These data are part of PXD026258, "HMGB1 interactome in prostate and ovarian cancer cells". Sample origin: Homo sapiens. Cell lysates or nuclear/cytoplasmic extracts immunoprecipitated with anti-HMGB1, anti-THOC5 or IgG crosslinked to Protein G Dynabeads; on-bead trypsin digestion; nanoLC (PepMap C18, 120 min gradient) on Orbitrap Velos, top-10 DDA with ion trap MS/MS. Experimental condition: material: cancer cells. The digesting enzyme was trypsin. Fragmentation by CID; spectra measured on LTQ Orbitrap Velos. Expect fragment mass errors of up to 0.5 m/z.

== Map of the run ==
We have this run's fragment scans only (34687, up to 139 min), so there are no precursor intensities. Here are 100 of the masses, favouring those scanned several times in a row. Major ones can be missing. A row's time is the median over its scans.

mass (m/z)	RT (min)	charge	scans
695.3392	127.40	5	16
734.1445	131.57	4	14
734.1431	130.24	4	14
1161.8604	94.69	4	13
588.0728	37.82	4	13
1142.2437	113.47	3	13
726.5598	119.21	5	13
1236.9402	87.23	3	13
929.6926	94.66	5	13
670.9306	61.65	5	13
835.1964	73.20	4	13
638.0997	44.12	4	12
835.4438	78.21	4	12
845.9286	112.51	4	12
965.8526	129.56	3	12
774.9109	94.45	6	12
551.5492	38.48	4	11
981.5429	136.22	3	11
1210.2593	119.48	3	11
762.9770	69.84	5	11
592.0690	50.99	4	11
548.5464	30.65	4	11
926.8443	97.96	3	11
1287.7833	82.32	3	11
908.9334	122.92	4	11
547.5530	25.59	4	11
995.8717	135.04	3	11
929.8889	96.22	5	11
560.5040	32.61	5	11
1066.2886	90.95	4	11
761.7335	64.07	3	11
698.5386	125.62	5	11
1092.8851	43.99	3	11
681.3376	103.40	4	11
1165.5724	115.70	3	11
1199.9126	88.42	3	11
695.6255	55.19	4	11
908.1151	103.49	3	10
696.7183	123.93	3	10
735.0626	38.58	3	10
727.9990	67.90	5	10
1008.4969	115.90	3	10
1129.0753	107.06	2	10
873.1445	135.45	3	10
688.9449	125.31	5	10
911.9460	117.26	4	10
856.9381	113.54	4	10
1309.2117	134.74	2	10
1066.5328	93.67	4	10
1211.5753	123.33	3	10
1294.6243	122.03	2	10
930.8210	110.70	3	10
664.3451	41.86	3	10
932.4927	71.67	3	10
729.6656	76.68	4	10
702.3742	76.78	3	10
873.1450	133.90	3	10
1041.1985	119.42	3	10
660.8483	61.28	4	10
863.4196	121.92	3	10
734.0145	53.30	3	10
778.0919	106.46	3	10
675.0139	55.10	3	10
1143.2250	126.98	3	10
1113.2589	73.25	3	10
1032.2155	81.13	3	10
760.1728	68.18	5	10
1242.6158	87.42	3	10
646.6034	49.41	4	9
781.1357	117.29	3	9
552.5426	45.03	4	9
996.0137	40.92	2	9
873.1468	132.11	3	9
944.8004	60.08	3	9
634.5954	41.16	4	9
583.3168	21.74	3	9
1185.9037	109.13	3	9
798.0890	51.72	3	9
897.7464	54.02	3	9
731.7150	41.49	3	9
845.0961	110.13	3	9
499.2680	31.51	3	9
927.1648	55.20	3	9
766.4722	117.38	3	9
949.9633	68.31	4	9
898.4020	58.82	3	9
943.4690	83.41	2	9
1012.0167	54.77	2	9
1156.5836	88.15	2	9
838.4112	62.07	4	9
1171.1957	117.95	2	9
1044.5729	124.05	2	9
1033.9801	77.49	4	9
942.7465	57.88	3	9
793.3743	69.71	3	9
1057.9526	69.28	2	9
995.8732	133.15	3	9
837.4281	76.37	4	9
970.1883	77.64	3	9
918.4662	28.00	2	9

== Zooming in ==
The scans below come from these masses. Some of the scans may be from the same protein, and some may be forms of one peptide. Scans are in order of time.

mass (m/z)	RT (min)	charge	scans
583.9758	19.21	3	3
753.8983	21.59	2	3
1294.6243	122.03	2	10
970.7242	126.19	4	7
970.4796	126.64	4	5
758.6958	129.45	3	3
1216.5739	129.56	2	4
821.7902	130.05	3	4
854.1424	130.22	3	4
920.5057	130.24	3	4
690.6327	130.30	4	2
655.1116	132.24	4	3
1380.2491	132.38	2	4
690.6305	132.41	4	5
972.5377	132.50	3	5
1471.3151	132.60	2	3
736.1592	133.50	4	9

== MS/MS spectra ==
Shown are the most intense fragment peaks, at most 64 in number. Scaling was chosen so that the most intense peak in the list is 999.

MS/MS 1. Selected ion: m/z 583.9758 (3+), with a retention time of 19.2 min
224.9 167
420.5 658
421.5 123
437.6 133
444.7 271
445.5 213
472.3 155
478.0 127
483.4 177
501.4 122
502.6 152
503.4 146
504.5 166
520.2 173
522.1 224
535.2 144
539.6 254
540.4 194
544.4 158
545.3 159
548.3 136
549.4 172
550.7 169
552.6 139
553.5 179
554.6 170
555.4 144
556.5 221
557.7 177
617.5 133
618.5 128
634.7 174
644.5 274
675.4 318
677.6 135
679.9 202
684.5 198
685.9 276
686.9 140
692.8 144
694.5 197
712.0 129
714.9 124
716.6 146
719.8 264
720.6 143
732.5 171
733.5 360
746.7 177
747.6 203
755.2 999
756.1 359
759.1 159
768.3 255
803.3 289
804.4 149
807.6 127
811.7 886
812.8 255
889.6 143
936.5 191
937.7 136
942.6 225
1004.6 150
Best hit: KLAAVTYNGVDN(+0.98)NKNK (very weak); else KLAAVTYN(+0.98)GVDNNKNK (very weak); else KLAAVTYNGVDNNKN(+0.98)K (very weak); else KLAAVTYNGVDNN(+0.98)KNK (very weak)
Protein: Septin-7 (SEPTIN7, Q16181)
Fragment assignments, assuming the first:
b5	483.4
y6	733.5
y14^2	755.2
y15^2	811.7
y8	889.6

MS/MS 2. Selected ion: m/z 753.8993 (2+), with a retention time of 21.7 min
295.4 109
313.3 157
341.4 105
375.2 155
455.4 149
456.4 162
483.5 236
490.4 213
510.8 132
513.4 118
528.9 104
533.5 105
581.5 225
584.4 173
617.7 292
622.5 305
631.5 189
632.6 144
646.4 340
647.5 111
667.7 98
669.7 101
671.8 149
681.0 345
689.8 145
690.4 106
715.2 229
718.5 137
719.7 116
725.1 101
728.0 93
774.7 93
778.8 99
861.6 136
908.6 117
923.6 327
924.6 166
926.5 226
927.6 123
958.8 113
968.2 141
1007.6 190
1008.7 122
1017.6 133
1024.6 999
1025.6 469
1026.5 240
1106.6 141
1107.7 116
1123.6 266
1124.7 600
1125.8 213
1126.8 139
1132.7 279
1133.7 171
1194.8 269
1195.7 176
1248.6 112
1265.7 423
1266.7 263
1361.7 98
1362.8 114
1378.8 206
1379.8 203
Best hit: KLAAVTYNGVDNNK (very strong)
Protein: Septin-7 (SEPTIN7, Q16181)
Fragment assignments:
b3-H2O	295.4
b3	313.3
y3	375.2
a5	455.4
b5	483.5
y4	490.4
b6	584.4
y6	646.4
y6 iso1	647.5
b13^2 or y13-H2O^2	681.0
b8	861.6
y8	923.6
y8 iso1	924.6
b10	1017.6
y9	1024.6
y9 iso1	1025.6
y10-NH3	1106.6
y10-NH3 iso1	1107.7
y10	1123.6
b11	1132.7
b11 iso1	1133.7
y11	1194.8
y11 iso1	1195.7
y12	1265.7
y12 iso1	1266.7
y13	1378.8
y13 iso1	1379.8

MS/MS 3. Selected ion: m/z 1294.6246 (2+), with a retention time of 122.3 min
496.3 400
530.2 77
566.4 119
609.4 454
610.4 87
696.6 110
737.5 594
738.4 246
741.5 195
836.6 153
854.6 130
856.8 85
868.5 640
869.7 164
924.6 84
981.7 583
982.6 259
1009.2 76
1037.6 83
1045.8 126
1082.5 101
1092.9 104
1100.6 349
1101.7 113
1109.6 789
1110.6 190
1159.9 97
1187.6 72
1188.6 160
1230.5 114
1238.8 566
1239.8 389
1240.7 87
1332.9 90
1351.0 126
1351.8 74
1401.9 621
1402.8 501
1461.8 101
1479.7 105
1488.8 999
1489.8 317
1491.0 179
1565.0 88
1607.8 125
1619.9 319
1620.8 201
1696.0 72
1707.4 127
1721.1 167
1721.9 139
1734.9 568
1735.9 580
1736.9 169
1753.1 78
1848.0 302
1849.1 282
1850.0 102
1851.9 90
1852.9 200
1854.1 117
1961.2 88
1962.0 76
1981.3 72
Best hit: GVDLDQLLDMSYEQLMQLYSAR (very strong)
Protein: Small ribosomal subunit protein uS19 (RPS15, P62841)
Fragment assignments:
y4	496.3
y5	609.4
y6	737.5
y6 iso1	738.4
b7	741.5
b8-H2O	836.6
b8	854.6
y7	868.5
y7 iso1	869.7
y15^2	924.6
y8	981.7
y8 iso1	982.6
b10-H2O	1082.5
b10	1100.6
b10 iso1	1101.7
y9	1109.6
y9 iso1	1110.6
b11	1187.6
y10	1238.8
y10 iso1	1239.8
y11	1401.9
y11 iso1	1402.8
b13-H2O	1461.8
b13	1479.7
y12	1488.8
y12 iso1	1489.8
b14	1607.8
y13	1619.9
y13 iso1	1620.8
y14	1734.9
y14 iso1	1735.9
y15	1848.0
y15 iso1	1849.1
b16	1851.9
y16	1961.2

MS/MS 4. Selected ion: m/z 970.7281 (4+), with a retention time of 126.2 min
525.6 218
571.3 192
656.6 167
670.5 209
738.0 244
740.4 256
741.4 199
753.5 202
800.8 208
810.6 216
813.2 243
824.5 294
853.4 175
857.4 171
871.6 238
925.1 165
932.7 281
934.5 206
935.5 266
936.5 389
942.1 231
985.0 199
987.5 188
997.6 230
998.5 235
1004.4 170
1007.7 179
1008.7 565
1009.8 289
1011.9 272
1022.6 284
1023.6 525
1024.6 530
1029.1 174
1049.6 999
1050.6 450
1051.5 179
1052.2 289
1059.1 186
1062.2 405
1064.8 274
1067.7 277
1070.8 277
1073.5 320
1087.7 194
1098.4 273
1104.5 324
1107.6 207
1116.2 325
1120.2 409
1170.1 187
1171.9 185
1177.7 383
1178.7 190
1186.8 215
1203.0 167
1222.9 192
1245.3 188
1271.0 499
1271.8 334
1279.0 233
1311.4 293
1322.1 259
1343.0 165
Best hit: EGGVQLLLTIVDTPGFGDAVDNSNCWQPVIDYIDSK isolated at M+1 (strong)
Protein: Septin-7 (SEPTIN7, Q16181)
Fragment assignments:
y9^2	525.6
y6	740.4
b8	810.6
y7	853.4
y8-H2O	934.5
y17^2	998.5
b10-NH3	1007.7
b10	1024.6
y9	1049.6
y9 iso1	1050.6
y20^2	1120.2
y10	1177.7
y10 iso1	1178.7
y23^2	1271.0

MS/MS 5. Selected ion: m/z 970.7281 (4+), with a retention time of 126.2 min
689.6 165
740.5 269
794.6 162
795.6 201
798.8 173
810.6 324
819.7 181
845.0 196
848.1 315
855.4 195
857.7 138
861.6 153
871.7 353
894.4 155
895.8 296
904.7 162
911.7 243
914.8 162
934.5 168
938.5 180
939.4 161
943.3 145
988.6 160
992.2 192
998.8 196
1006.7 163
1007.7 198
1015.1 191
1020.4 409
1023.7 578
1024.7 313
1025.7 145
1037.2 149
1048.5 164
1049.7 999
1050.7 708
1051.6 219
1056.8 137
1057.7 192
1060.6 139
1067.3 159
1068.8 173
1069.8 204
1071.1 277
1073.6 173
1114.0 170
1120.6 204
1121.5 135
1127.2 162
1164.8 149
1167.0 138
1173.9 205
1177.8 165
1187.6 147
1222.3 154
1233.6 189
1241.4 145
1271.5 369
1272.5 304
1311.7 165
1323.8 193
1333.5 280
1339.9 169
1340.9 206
Best hit: EGGVQLLLTIVDTPGFGDAVDNSNCWQPVIDYIDSK isolated at M+1 (weak)
Protein: Septin-7 (SEPTIN7, Q16181), if the peptide is right
Fragment assignments:
y6	740.5
b8	810.6
b9	911.7
b20^2	992.2
b10-H2O	1006.7
b10-NH3	1007.7
y9	1049.7
y9 iso1	1050.7
y10	1177.8
y22^2	1222.3
b13	1339.9

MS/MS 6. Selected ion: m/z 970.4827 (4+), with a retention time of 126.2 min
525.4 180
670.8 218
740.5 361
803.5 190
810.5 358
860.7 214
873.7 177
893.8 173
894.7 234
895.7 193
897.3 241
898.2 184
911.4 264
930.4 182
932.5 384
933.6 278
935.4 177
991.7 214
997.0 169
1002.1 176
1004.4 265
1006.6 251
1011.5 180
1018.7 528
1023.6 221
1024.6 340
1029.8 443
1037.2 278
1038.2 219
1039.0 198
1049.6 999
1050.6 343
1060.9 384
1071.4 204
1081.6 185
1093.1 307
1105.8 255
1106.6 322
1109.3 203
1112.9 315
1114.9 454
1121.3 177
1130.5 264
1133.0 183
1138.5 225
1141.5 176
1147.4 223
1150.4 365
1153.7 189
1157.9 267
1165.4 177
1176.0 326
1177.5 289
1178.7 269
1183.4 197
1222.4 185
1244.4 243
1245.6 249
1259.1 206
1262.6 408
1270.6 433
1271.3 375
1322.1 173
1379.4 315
Best hit: EGGVQLLLTIVDTPGFGDAVDNSNCWQPVIDYIDSK (weak)
Protein: Septin-7 (SEPTIN7, Q16181), if the peptide is right
Fragment assignments:
y9^2	525.4
y6	740.5
b8	810.5
b9	911.4
y8-NH3	935.4
b10-H2O	1006.6
b10	1024.6
y9	1049.6
y9 iso1	1050.6
b22^2	1106.6
b23^2	1150.4
y10	1177.5
y22^2	1222.4
y23^2	1270.6

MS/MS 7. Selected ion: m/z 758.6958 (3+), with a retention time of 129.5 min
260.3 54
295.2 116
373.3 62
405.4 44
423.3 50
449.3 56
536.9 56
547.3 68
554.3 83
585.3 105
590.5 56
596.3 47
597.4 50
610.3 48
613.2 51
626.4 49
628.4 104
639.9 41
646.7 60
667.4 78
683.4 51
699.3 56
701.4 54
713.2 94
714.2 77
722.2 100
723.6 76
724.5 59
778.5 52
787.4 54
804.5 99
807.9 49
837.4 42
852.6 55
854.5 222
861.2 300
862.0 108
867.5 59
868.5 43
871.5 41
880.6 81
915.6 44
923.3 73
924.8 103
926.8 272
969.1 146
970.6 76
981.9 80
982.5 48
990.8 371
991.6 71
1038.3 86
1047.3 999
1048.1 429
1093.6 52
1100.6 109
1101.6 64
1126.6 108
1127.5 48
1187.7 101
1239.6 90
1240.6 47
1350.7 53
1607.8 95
Relative to scan 3, this peptide measures about 314.17 Da lighter. Recurring here: scan 3's b8, b10, b11 and b14. Moved by the same mass: scan 3's y5 to 295.2 (y2 here), y6 to 423.3 (y3 here), y7 to 554.3 (y4 here), y8 to 667.4 (y5 here).
Best hit: GVDLDQLLDMSYEQLMQLY (very strong)
Protein: Small ribosomal subunit protein uS19 (RPS15, P62841)
Fragment assignments:
y2	295.2
y3	423.3
y4	554.3
b11-H2O^2	585.3
b6-H2O	610.3
b6	628.4
y5	667.4
b14^2	804.5
b8-NH3	837.4
b8	854.5
b15^2	861.2
b16^2	926.8
b17^2	990.8
b18-H2O^2	1038.3
b18^2	1047.3
b10	1100.6
b10 iso1	1101.6
b11	1187.7
b12	1350.7
b14	1607.8

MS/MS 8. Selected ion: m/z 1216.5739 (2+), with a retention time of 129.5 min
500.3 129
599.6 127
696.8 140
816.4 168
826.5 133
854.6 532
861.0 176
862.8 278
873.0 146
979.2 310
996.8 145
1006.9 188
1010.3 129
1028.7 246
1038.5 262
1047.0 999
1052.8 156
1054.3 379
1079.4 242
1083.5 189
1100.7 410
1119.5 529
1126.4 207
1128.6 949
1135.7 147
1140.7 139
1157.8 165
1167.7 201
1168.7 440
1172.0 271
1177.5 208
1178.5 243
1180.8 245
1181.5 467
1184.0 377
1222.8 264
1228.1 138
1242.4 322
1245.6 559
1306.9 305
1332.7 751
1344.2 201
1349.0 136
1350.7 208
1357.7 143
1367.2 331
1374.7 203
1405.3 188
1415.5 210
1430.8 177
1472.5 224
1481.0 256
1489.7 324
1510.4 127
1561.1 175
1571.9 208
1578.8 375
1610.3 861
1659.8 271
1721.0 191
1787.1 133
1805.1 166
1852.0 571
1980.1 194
Compared with scan 3, the neutral mass is about 156.10 Da lighter. The peaks in common include scan 3's b8, b10 and b16. Moved by the same mass: that scan's y11 to 1245.6 (y10 here), y12 to 1332.7 (y11 here), y14 to 1578.8 (y13 here), y16 to 1805.1 (y15 here).
Best hit: GVDLDQLLDMSYEQLMQLYSA (strong)
Protein: Small ribosomal subunit protein uS19 (RPS15, P62841)
Fragment assignments:
b5	500.3
a8	826.5
b8	854.6
b10	1100.7
y10	1245.6
y11	1332.7
b12	1350.7
y13	1578.8
b15	1721.0
y15	1805.1
b16	1852.0
b17	1980.1

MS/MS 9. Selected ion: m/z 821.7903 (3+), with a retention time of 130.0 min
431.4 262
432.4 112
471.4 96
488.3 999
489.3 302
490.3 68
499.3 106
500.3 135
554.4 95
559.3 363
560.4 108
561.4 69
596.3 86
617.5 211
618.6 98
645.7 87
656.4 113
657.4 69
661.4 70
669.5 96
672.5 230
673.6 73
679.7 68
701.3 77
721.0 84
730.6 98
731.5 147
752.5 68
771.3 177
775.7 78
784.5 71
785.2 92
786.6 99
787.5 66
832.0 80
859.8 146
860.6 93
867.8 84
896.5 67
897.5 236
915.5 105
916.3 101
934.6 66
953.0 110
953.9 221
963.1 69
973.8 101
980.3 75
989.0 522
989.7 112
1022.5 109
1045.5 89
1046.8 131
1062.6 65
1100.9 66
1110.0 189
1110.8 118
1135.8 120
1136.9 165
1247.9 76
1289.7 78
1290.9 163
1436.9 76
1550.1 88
Best hit: VYLAAVLEYLTAEILELAGNAAR (very strong)
Protein: Histone H2A type 1-C (H2AC6, Q93077) (or a close relative)
Fragment assignments:
y4	431.4
y5-NH3	471.4
y5	488.3
y5 iso1	489.3
y6	559.3
y6 iso1	560.4
b6	617.5
b6 iso1	618.6
b12-H2O^2	645.7
y7	672.5
y7 iso1	673.6
b7	730.6
b14^2	775.7
y8-NH3	784.5
b15^2	832.0
y16^2	867.8
y9-NH3	897.5
b17^2	953.0
y18^2	973.8
b18^2	989.0
b9	1022.5
b21-H2O^2	1100.9
b21^2	1110.0
b10	1135.8
b13	1436.9

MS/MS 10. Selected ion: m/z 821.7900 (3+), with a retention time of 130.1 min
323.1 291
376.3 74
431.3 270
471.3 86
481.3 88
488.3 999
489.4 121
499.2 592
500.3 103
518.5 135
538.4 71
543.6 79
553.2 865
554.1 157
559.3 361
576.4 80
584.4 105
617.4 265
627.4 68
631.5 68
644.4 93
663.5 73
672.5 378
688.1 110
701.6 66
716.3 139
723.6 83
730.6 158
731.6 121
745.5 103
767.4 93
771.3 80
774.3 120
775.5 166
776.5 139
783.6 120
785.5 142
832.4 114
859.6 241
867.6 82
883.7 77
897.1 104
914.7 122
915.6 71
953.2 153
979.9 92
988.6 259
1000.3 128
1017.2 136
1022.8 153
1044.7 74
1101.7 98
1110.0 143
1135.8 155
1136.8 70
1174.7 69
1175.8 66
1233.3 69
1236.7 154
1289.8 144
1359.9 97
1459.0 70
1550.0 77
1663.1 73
Same precursor as scan 9 and at about the same time. Shared peaks include scan 9's b17^2, b18^2, b21^2, y4, y5, y6, y7 and y16^2.
Best hit: VYLAAVLEYLTAEILELAGNAAR (very strong)
Protein: Histone H2A type 1-C (H2AC6, Q93077) (or a close relative)
Fragment assignments:
b3	376.3
y4	431.3
y5-NH3	471.3
y5	488.3
y5 iso1	489.4
b5	518.5
y6	559.3
b6	617.4
y7	672.5
b7	730.6
b14^2	775.5
y8-H2O	783.6
b15^2	832.4
b8	859.6
y16^2	867.6
y9	914.7
y9 iso1	915.6
b17^2	953.2
b18-H2O^2	979.9
b18^2	988.6
y19-H2O^2	1000.3
b19^2	1017.2
b9	1022.8
y20^2	1044.7
b21^2	1110.0
b10	1135.8
b10 iso1	1136.8
b11	1236.7
b12-H2O	1289.8
b14	1550.0
b15	1663.1

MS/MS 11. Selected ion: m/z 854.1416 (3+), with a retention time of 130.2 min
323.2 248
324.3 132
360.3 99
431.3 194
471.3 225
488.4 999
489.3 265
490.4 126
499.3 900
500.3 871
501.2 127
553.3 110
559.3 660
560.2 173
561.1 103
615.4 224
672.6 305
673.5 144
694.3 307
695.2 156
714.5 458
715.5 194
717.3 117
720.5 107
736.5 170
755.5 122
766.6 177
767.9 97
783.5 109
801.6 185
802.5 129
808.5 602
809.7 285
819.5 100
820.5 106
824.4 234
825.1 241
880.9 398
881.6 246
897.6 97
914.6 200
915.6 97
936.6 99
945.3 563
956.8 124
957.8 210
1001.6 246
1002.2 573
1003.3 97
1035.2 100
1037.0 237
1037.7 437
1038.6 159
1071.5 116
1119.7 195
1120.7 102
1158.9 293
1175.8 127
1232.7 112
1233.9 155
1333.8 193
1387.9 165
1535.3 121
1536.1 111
Compared with scan 9, the neutral mass is about 97.05 Da heavier. The peaks in common include that scan's y4, y5, y6 and y7. Shifted by that mass, divided by the ion's charge: scan 9's b6 to 714.5 (b7 here), b9 to 1119.7 (b10 here), b15^2 to 880.9 (b16^2 here), b17^2 to 1001.6 (b18^2 here).
Best hit: PVYLAAVLEYLTAEILELAGNAAR (very strong)
Protein: Histone H2A type 1-C (H2AC6, Q93077) (or a close relative)
Fragment assignments:
b3	360.3
y4	431.3
y5-NH3	471.3
y5	488.4
y5 iso1	489.3
y6	559.3
y6 iso1	560.2
b6	615.4
y7	672.6
y7 iso1	673.5
b13-H2O^2	694.3
b7	714.5
b7 iso1	715.5
b14^2	767.9
y8-H2O	783.5
y8	801.6
b16^2	880.9
y9-NH3	897.6
y9	914.6
y9 iso1	915.6
b17^2	945.3
b18^2	1001.6
b10	1119.7
b10 iso1	1120.7
b12	1333.8

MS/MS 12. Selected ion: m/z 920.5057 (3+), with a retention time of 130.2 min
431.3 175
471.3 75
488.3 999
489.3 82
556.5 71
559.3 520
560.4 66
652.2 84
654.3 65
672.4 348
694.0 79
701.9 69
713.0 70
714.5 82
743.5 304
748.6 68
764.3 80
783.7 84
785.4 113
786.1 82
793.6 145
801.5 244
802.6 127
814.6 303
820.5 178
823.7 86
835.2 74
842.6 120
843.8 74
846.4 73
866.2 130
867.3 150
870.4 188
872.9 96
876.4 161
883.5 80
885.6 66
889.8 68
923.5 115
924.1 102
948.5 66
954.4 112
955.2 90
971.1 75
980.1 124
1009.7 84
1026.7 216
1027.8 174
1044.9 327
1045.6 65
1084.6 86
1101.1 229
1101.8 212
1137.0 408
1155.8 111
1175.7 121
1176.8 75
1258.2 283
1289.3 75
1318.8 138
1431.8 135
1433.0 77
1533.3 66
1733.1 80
Relative to scan 11, the neutral mass is about 199.09 Da heavier. Shared peaks include scan 11's y4, y5 and y8. Shifted by that mass, divided by the ion's charge: scan 11's b6 to 814.6 (b9 here), b10 to 1318.8 (b13 here), b16^2 to 980.1 (b19^2 here).
Best hit: AGAPVYLAAVLEYLTAEILELAGNAAR (very strong)
Protein: Histone H2A type 1-C (H2AC6, Q93077) (or a close relative)
Fragment assignments:
y4	431.3
y5-NH3	471.3
y5	488.3
y5 iso1	489.3
y6 or b6	559.3
y7 or b7	672.4
b8	743.5
b16-H2O^2	793.6
y8	801.5
b9	814.6
b17^2 or y16^2	867.3
a10	885.6
b18^2	923.5
b19-H2O^2	971.1
b19^2	980.1
b11	1026.7
y20^2 or b20^2	1044.9
y21^2 or b21^2	1101.1
b22^2	1137.0
b12	1155.8
b13	1318.8
b14	1431.8

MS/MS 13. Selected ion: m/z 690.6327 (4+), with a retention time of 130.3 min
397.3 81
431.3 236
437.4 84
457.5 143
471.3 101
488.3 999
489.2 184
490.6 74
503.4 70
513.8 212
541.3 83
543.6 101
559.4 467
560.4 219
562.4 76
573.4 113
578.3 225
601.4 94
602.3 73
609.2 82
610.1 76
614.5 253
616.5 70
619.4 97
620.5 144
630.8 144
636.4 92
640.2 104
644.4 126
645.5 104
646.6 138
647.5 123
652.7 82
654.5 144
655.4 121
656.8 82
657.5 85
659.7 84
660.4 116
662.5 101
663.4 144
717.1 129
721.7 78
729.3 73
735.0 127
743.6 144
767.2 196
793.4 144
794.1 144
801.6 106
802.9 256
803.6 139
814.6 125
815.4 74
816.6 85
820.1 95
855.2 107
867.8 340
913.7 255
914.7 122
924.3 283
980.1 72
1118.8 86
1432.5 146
Same neutral mass as scan 12, at another charge and at about the same time. Shared peaks include that scan's b8, b9, b19^2, y4, y5 and y8.
Best hit: AGAPVYLAAVLEYLTAEILELAGNAAR (very strong)
Protein: Histone H2A type 1-C (H2AC6, Q93077) (or a close relative)
Fragment assignments:
y4	431.3
y5-NH3	471.3
y5	488.3
y5 iso1	489.2
b6-H2O or y6-H2O	541.3
y6 or b6	559.4
y12^2	614.5
b7-H2O or y7-H2O	654.5
y14^2	721.7
b8	743.6
b15^2	767.2
y8	801.6
b16^2 or y15^2	802.9
b9	814.6
b9 iso1	815.4
y16^2	867.8
b10	913.7
b10 iso1	914.7
y17^2	924.3
b19^2	980.1

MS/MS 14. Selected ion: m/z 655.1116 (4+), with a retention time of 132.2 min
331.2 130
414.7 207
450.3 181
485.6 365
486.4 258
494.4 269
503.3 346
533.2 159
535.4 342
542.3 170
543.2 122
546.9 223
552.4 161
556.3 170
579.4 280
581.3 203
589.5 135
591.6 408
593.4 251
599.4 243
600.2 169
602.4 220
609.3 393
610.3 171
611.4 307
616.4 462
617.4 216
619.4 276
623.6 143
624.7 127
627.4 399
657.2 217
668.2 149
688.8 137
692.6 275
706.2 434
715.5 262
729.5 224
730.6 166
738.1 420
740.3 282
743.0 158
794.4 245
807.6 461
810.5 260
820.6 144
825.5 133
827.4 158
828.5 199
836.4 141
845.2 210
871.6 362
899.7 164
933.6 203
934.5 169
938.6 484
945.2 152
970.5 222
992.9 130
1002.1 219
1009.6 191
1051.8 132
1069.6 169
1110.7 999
Best hit: VGAGAPVYLAAVLEYLTAEILELAGN (strong)
Protein: Histone H2A type 1-C (H2AC6, Q93077) (or a close relative)
Fragment assignments:
y5	503.3
b7	552.4
y6	616.4
y6 iso1	617.4
b8	715.5
y7	729.5
b15^2	738.1
b9-H2O	810.5
b9	828.5
b17^2	845.2
b18-H2O^2	871.6
b10	899.7
b19^2	945.2
b11	970.5
b12	1069.6

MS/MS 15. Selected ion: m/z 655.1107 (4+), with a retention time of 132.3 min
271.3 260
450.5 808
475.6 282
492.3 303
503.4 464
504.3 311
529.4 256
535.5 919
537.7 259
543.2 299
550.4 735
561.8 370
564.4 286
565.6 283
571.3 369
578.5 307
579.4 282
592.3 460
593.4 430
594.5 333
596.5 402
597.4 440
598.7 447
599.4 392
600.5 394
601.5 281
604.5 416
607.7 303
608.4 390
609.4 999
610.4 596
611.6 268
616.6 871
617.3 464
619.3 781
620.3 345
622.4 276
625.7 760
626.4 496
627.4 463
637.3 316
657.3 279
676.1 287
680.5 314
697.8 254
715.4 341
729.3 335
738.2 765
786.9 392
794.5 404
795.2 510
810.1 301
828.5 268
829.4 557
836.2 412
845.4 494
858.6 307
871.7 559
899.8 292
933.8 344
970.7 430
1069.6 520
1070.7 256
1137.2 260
Same precursor as scan 14 and at about the same time. The peaks in common include that scan's b9, b10, b11, b12, b15^2, b17^2, y5 and y6.
Best hit: VGAGAPVYLAAVLEYLTAEILELAGN (strong)
Protein: Histone H2A type 1-C (H2AC6, Q93077) (or a close relative)
Fragment assignments:
y5	503.4
b13^2	592.3
y6	616.6
b8	715.4
b15^2	738.2
b16^2	794.5
b9	828.5
b17^2	845.4
y8	858.6
b10	899.8
b11	970.7
b12	1069.6
b12 iso1	1070.7

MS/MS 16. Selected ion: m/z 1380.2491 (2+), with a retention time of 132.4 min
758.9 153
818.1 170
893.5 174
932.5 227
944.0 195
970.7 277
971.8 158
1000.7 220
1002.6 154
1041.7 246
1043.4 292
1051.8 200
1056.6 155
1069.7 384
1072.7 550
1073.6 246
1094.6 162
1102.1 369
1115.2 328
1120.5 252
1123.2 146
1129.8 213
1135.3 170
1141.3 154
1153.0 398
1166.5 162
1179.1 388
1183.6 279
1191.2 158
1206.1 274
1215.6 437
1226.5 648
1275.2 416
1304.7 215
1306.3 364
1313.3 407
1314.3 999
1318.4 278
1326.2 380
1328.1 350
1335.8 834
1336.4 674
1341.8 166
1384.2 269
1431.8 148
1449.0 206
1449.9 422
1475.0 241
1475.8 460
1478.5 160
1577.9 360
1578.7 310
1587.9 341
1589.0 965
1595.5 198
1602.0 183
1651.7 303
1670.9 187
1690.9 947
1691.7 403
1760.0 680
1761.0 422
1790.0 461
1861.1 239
Best hit: VGAGAPVYLAAVLEYLTAEILELAGNAA (strong)
Protein: Histone H2A type 1-C (H2AC6, Q93077) (or a close relative)
Fragment assignments:
b11	970.7
b11 iso1	971.8
a12	1041.7
b12	1069.7
y14-NH3	1431.8
y15	1577.9
y15 iso1	1578.7
b16	1587.9
b17-H2O	1670.9
y16	1690.9
y16 iso1	1691.7
b18	1760.0
b18 iso1	1761.0
y17	1790.0

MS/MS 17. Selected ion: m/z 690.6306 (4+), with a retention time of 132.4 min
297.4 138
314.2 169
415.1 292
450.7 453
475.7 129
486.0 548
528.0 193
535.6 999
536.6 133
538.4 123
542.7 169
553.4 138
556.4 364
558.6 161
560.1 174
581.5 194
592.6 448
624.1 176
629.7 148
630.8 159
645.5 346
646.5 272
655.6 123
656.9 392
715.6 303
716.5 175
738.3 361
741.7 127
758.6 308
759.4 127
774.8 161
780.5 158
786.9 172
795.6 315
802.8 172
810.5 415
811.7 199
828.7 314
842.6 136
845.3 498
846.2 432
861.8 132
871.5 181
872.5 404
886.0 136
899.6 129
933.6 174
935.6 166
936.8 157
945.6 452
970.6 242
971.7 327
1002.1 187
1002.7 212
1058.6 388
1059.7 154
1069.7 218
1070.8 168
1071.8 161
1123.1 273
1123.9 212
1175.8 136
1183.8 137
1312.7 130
Compared with scan 14, the neutral mass is about 142.08 Da heavier. Shared peaks include scan 14's b8, b9, b10, b11, b12, b15^2 and b17^2. Moved by the same mass: scan 14's y5 to 645.5 (y7 here), y6 to 758.6 (y8 here), y7 to 871.5 (y9 here).
Best hit: VGAGAPVYLAAVLEYLTAEILELAGNAA (strong)
Protein: Histone H2A type 1-C (H2AC6, Q93077) (or a close relative)
Fragment assignments:
y7	645.5
b14^2	656.9
b8	715.6
b8 iso1	716.5
b15^2	738.3
y8	758.6
b9	828.7
b17^2	845.3
y9	871.5
b10	899.6
b11	970.6
b21^2	1058.6
b12	1069.7
b12 iso1	1070.8

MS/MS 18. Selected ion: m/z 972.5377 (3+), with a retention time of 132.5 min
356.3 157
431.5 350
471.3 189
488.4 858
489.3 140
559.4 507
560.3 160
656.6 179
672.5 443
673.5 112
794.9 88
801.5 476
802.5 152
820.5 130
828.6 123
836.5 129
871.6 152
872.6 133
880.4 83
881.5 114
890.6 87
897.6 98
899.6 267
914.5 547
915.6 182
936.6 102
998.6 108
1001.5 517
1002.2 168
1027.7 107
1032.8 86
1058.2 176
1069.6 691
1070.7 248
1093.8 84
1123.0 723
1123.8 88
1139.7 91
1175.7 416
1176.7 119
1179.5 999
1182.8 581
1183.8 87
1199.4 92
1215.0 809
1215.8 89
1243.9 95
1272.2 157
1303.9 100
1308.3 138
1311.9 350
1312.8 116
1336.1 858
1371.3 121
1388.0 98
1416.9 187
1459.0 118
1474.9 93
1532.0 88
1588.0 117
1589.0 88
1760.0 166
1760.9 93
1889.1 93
Against scan 13, the neutral mass is about 156.09 Da heavier. The peaks in common include that scan's y4, y5 and y8. Shifted by that mass, divided by the ion's charge: scan 13's b8 to 899.6 (b10 here), b10 to 1069.6 (b12 here), b19^2 to 1058.2 (b21^2 here).
Best hit: VGAGAPVYLAAVLEYLTAEILELAGNAAR (very strong)
Protein: Histone H2A type 1-C (H2AC6, Q93077) (or a close relative)
Fragment assignments:
b5	356.3
y4	431.5
y5-NH3	471.3
y5	488.4
y5 iso1	489.3
y6	559.4
y6 iso1	560.3
b14^2	656.6
y7	672.5
y7 iso1	673.5
b16^2	794.9
y8	801.5
y8 iso1	802.5
b9	828.6
a10 or b18-H2O^2	871.6
b18^2	880.4
b10-H2O	881.5
y9-NH3	897.6
b10	899.6
y9	914.5
y9 iso1	915.6
b20^2	1001.5
y10	1027.7
b21^2	1058.2
b12	1069.6
b12 iso1	1070.7
b22^2	1123.0
y11-NH3	1139.7
b23^2	1179.5
b13 or y22^2	1182.8
b24^2	1215.0
b14	1311.9
b14 iso1	1312.8
b27^2	1336.1
b28^2 or y27-H2O^2	1371.3
b15	1474.9
b16	1588.0
b16 iso1	1589.0
b18	1760.0
b18 iso1	1760.9
b19	1889.1

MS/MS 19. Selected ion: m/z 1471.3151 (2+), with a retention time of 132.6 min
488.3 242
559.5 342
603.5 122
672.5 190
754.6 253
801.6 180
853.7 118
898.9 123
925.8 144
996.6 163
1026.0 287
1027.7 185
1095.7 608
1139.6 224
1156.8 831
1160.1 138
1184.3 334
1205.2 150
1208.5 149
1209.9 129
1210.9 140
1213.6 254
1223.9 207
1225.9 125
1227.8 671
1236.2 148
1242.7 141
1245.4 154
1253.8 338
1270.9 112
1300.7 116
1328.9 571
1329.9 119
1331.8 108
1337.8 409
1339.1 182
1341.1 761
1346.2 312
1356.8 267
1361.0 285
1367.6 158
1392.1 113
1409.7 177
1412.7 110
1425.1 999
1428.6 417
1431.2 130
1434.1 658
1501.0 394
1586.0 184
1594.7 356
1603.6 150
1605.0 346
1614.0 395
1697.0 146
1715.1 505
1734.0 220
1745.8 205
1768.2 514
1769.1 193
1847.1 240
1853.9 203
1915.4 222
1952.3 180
Relative to scan 18, this peptide measures about 26.02 Da heavier. Recurring here: that scan's y5, y6, y7, y8 and y10. Shifted by that mass: scan 18's b10 to 925.8, b12 to 1095.7, b14 to 1337.8, b15 to 1501.0, b16 to 1614.0.
Best hit: (+26.02)-VGAGAPVYLAAVLEYLTAEILELAGNAAR (strong)
Protein: Histone H2A type 1-C (H2AC6, Q93077) (or a close relative)
Fragment assignments:
y5	488.3
y6	559.5
y7	672.5
y8	801.6
b10	925.8
b11	996.6
y10	1027.7
b12	1095.7
y11	1156.8
y12-H2O	1209.9
y12-NH3	1210.9
y12	1227.8
y13	1328.9
y13 iso1	1329.9
b14	1337.8
b15	1501.0
a16	1586.0
y15	1605.0
b16	1614.0
b17-H2O	1697.0
b17	1715.1
y16	1734.0
b18-H2O	1768.2
b18-H2O iso1	1769.1
y17	1847.1

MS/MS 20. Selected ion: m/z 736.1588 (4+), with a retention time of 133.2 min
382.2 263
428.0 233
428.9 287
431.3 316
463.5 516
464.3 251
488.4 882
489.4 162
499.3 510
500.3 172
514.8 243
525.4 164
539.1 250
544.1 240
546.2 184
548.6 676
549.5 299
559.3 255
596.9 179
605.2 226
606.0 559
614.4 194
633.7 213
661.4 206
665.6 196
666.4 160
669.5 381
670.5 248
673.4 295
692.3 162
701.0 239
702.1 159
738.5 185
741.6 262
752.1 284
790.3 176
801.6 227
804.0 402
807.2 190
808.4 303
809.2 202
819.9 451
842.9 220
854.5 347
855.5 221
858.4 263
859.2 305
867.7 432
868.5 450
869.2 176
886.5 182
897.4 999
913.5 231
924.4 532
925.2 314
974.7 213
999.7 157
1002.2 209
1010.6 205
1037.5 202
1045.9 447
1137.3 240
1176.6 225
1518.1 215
Best hit: (+26.02)-VGAGAPVYLAAVLEYLTAEILELAGNAAR (very weak)
Protein: Histone H2A type 1-C (H2AC6, Q93077) (or a close relative), if the peptide is right
Fragment assignments:
b5	382.2
y4	431.3
b10^2	463.5
y5	488.4
y5 iso1	489.4
b12^2	548.6
y6	559.3
y12^2	614.4
b14^2	669.5
b8	741.6
y8	801.6
b9	854.5
b9 iso1	855.5
b17^2 or y16-H2O^2	858.4
y16^2	867.7
y17^2	924.4
y10-NH3	1010.6

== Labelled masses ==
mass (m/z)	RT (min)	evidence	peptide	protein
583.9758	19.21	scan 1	KLAAVTYNGVDN(+0.98)NKNK (site uncertain)	SEPTIN7
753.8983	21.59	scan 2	KLAAVTYNGVDNNK	SEPTIN7
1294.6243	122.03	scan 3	GVDLDQLLDMSYEQLMQLYSAR	RPS15
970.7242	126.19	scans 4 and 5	EGGVQLLLTIVDTPGFGDAVDNSNCWQPVIDYIDSK isolated at M+1	SEPTIN7
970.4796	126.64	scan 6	EGGVQLLLTIVDTPGFGDAVDNSNCWQPVIDYIDSK (uncertain)	SEPTIN7, if the peptide is right
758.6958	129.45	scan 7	GVDLDQLLDMSYEQLMQLY	RPS15
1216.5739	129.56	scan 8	GVDLDQLLDMSYEQLMQLYSA	RPS15
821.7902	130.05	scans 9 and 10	VYLAAVLEYLTAEILELAGNAAR	H2AC6 (or a close relative)
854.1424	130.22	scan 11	PVYLAAVLEYLTAEILELAGNAAR	H2AC6 (or a close relative)
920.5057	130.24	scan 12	AGAPVYLAAVLEYLTAEILELAGNAAR	H2AC6 (or a close relative)
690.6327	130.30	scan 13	AGAPVYLAAVLEYLTAEILELAGNAAR	H2AC6 (or a close relative)
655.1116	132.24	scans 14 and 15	VGAGAPVYLAAVLEYLTAEILELAGN	H2AC6 (or a close relative)
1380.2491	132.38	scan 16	VGAGAPVYLAAVLEYLTAEILELAGNAA	H2AC6 (or a close relative)
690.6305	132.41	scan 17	VGAGAPVYLAAVLEYLTAEILELAGNAA	H2AC6 (or a close relative)
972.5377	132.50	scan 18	VGAGAPVYLAAVLEYLTAEILELAGNAAR	H2AC6 (or a close relative)
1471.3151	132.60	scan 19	(+26.02)-VGAGAPVYLAAVLEYLTAEILELAGNAAR	H2AC6 (or a close relative)
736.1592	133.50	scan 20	(+26.02)-VGAGAPVYLAAVLEYLTAEILELAGNAAR (only a guess)	H2AC6 (or a close relative), if the peptide is right

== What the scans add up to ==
- Scans 1, 2 and 4: 3 peptides of Septin-7 (SEPTIN7, Q16181). These scans cover residues 102-137 and 313-328 of its 437 residues. Scans 5 and 6 may belong here too.
- Scans 3, 7 and 8: 3 peptides of Small ribosomal subunit protein uS19 (RPS15, P62841). These scans cover residues 19-40 of its 145 residues.
- Scans 9, 10, 11, 12, 13, 14, 15, 16, 17, 18 and 19: 6 peptides of Histone H2A type 1-C (H2AC6, Q93077). These scans cover residues 44-72 of its 130 residues. Each could also come from a close relative. Scan 20 may belong here too.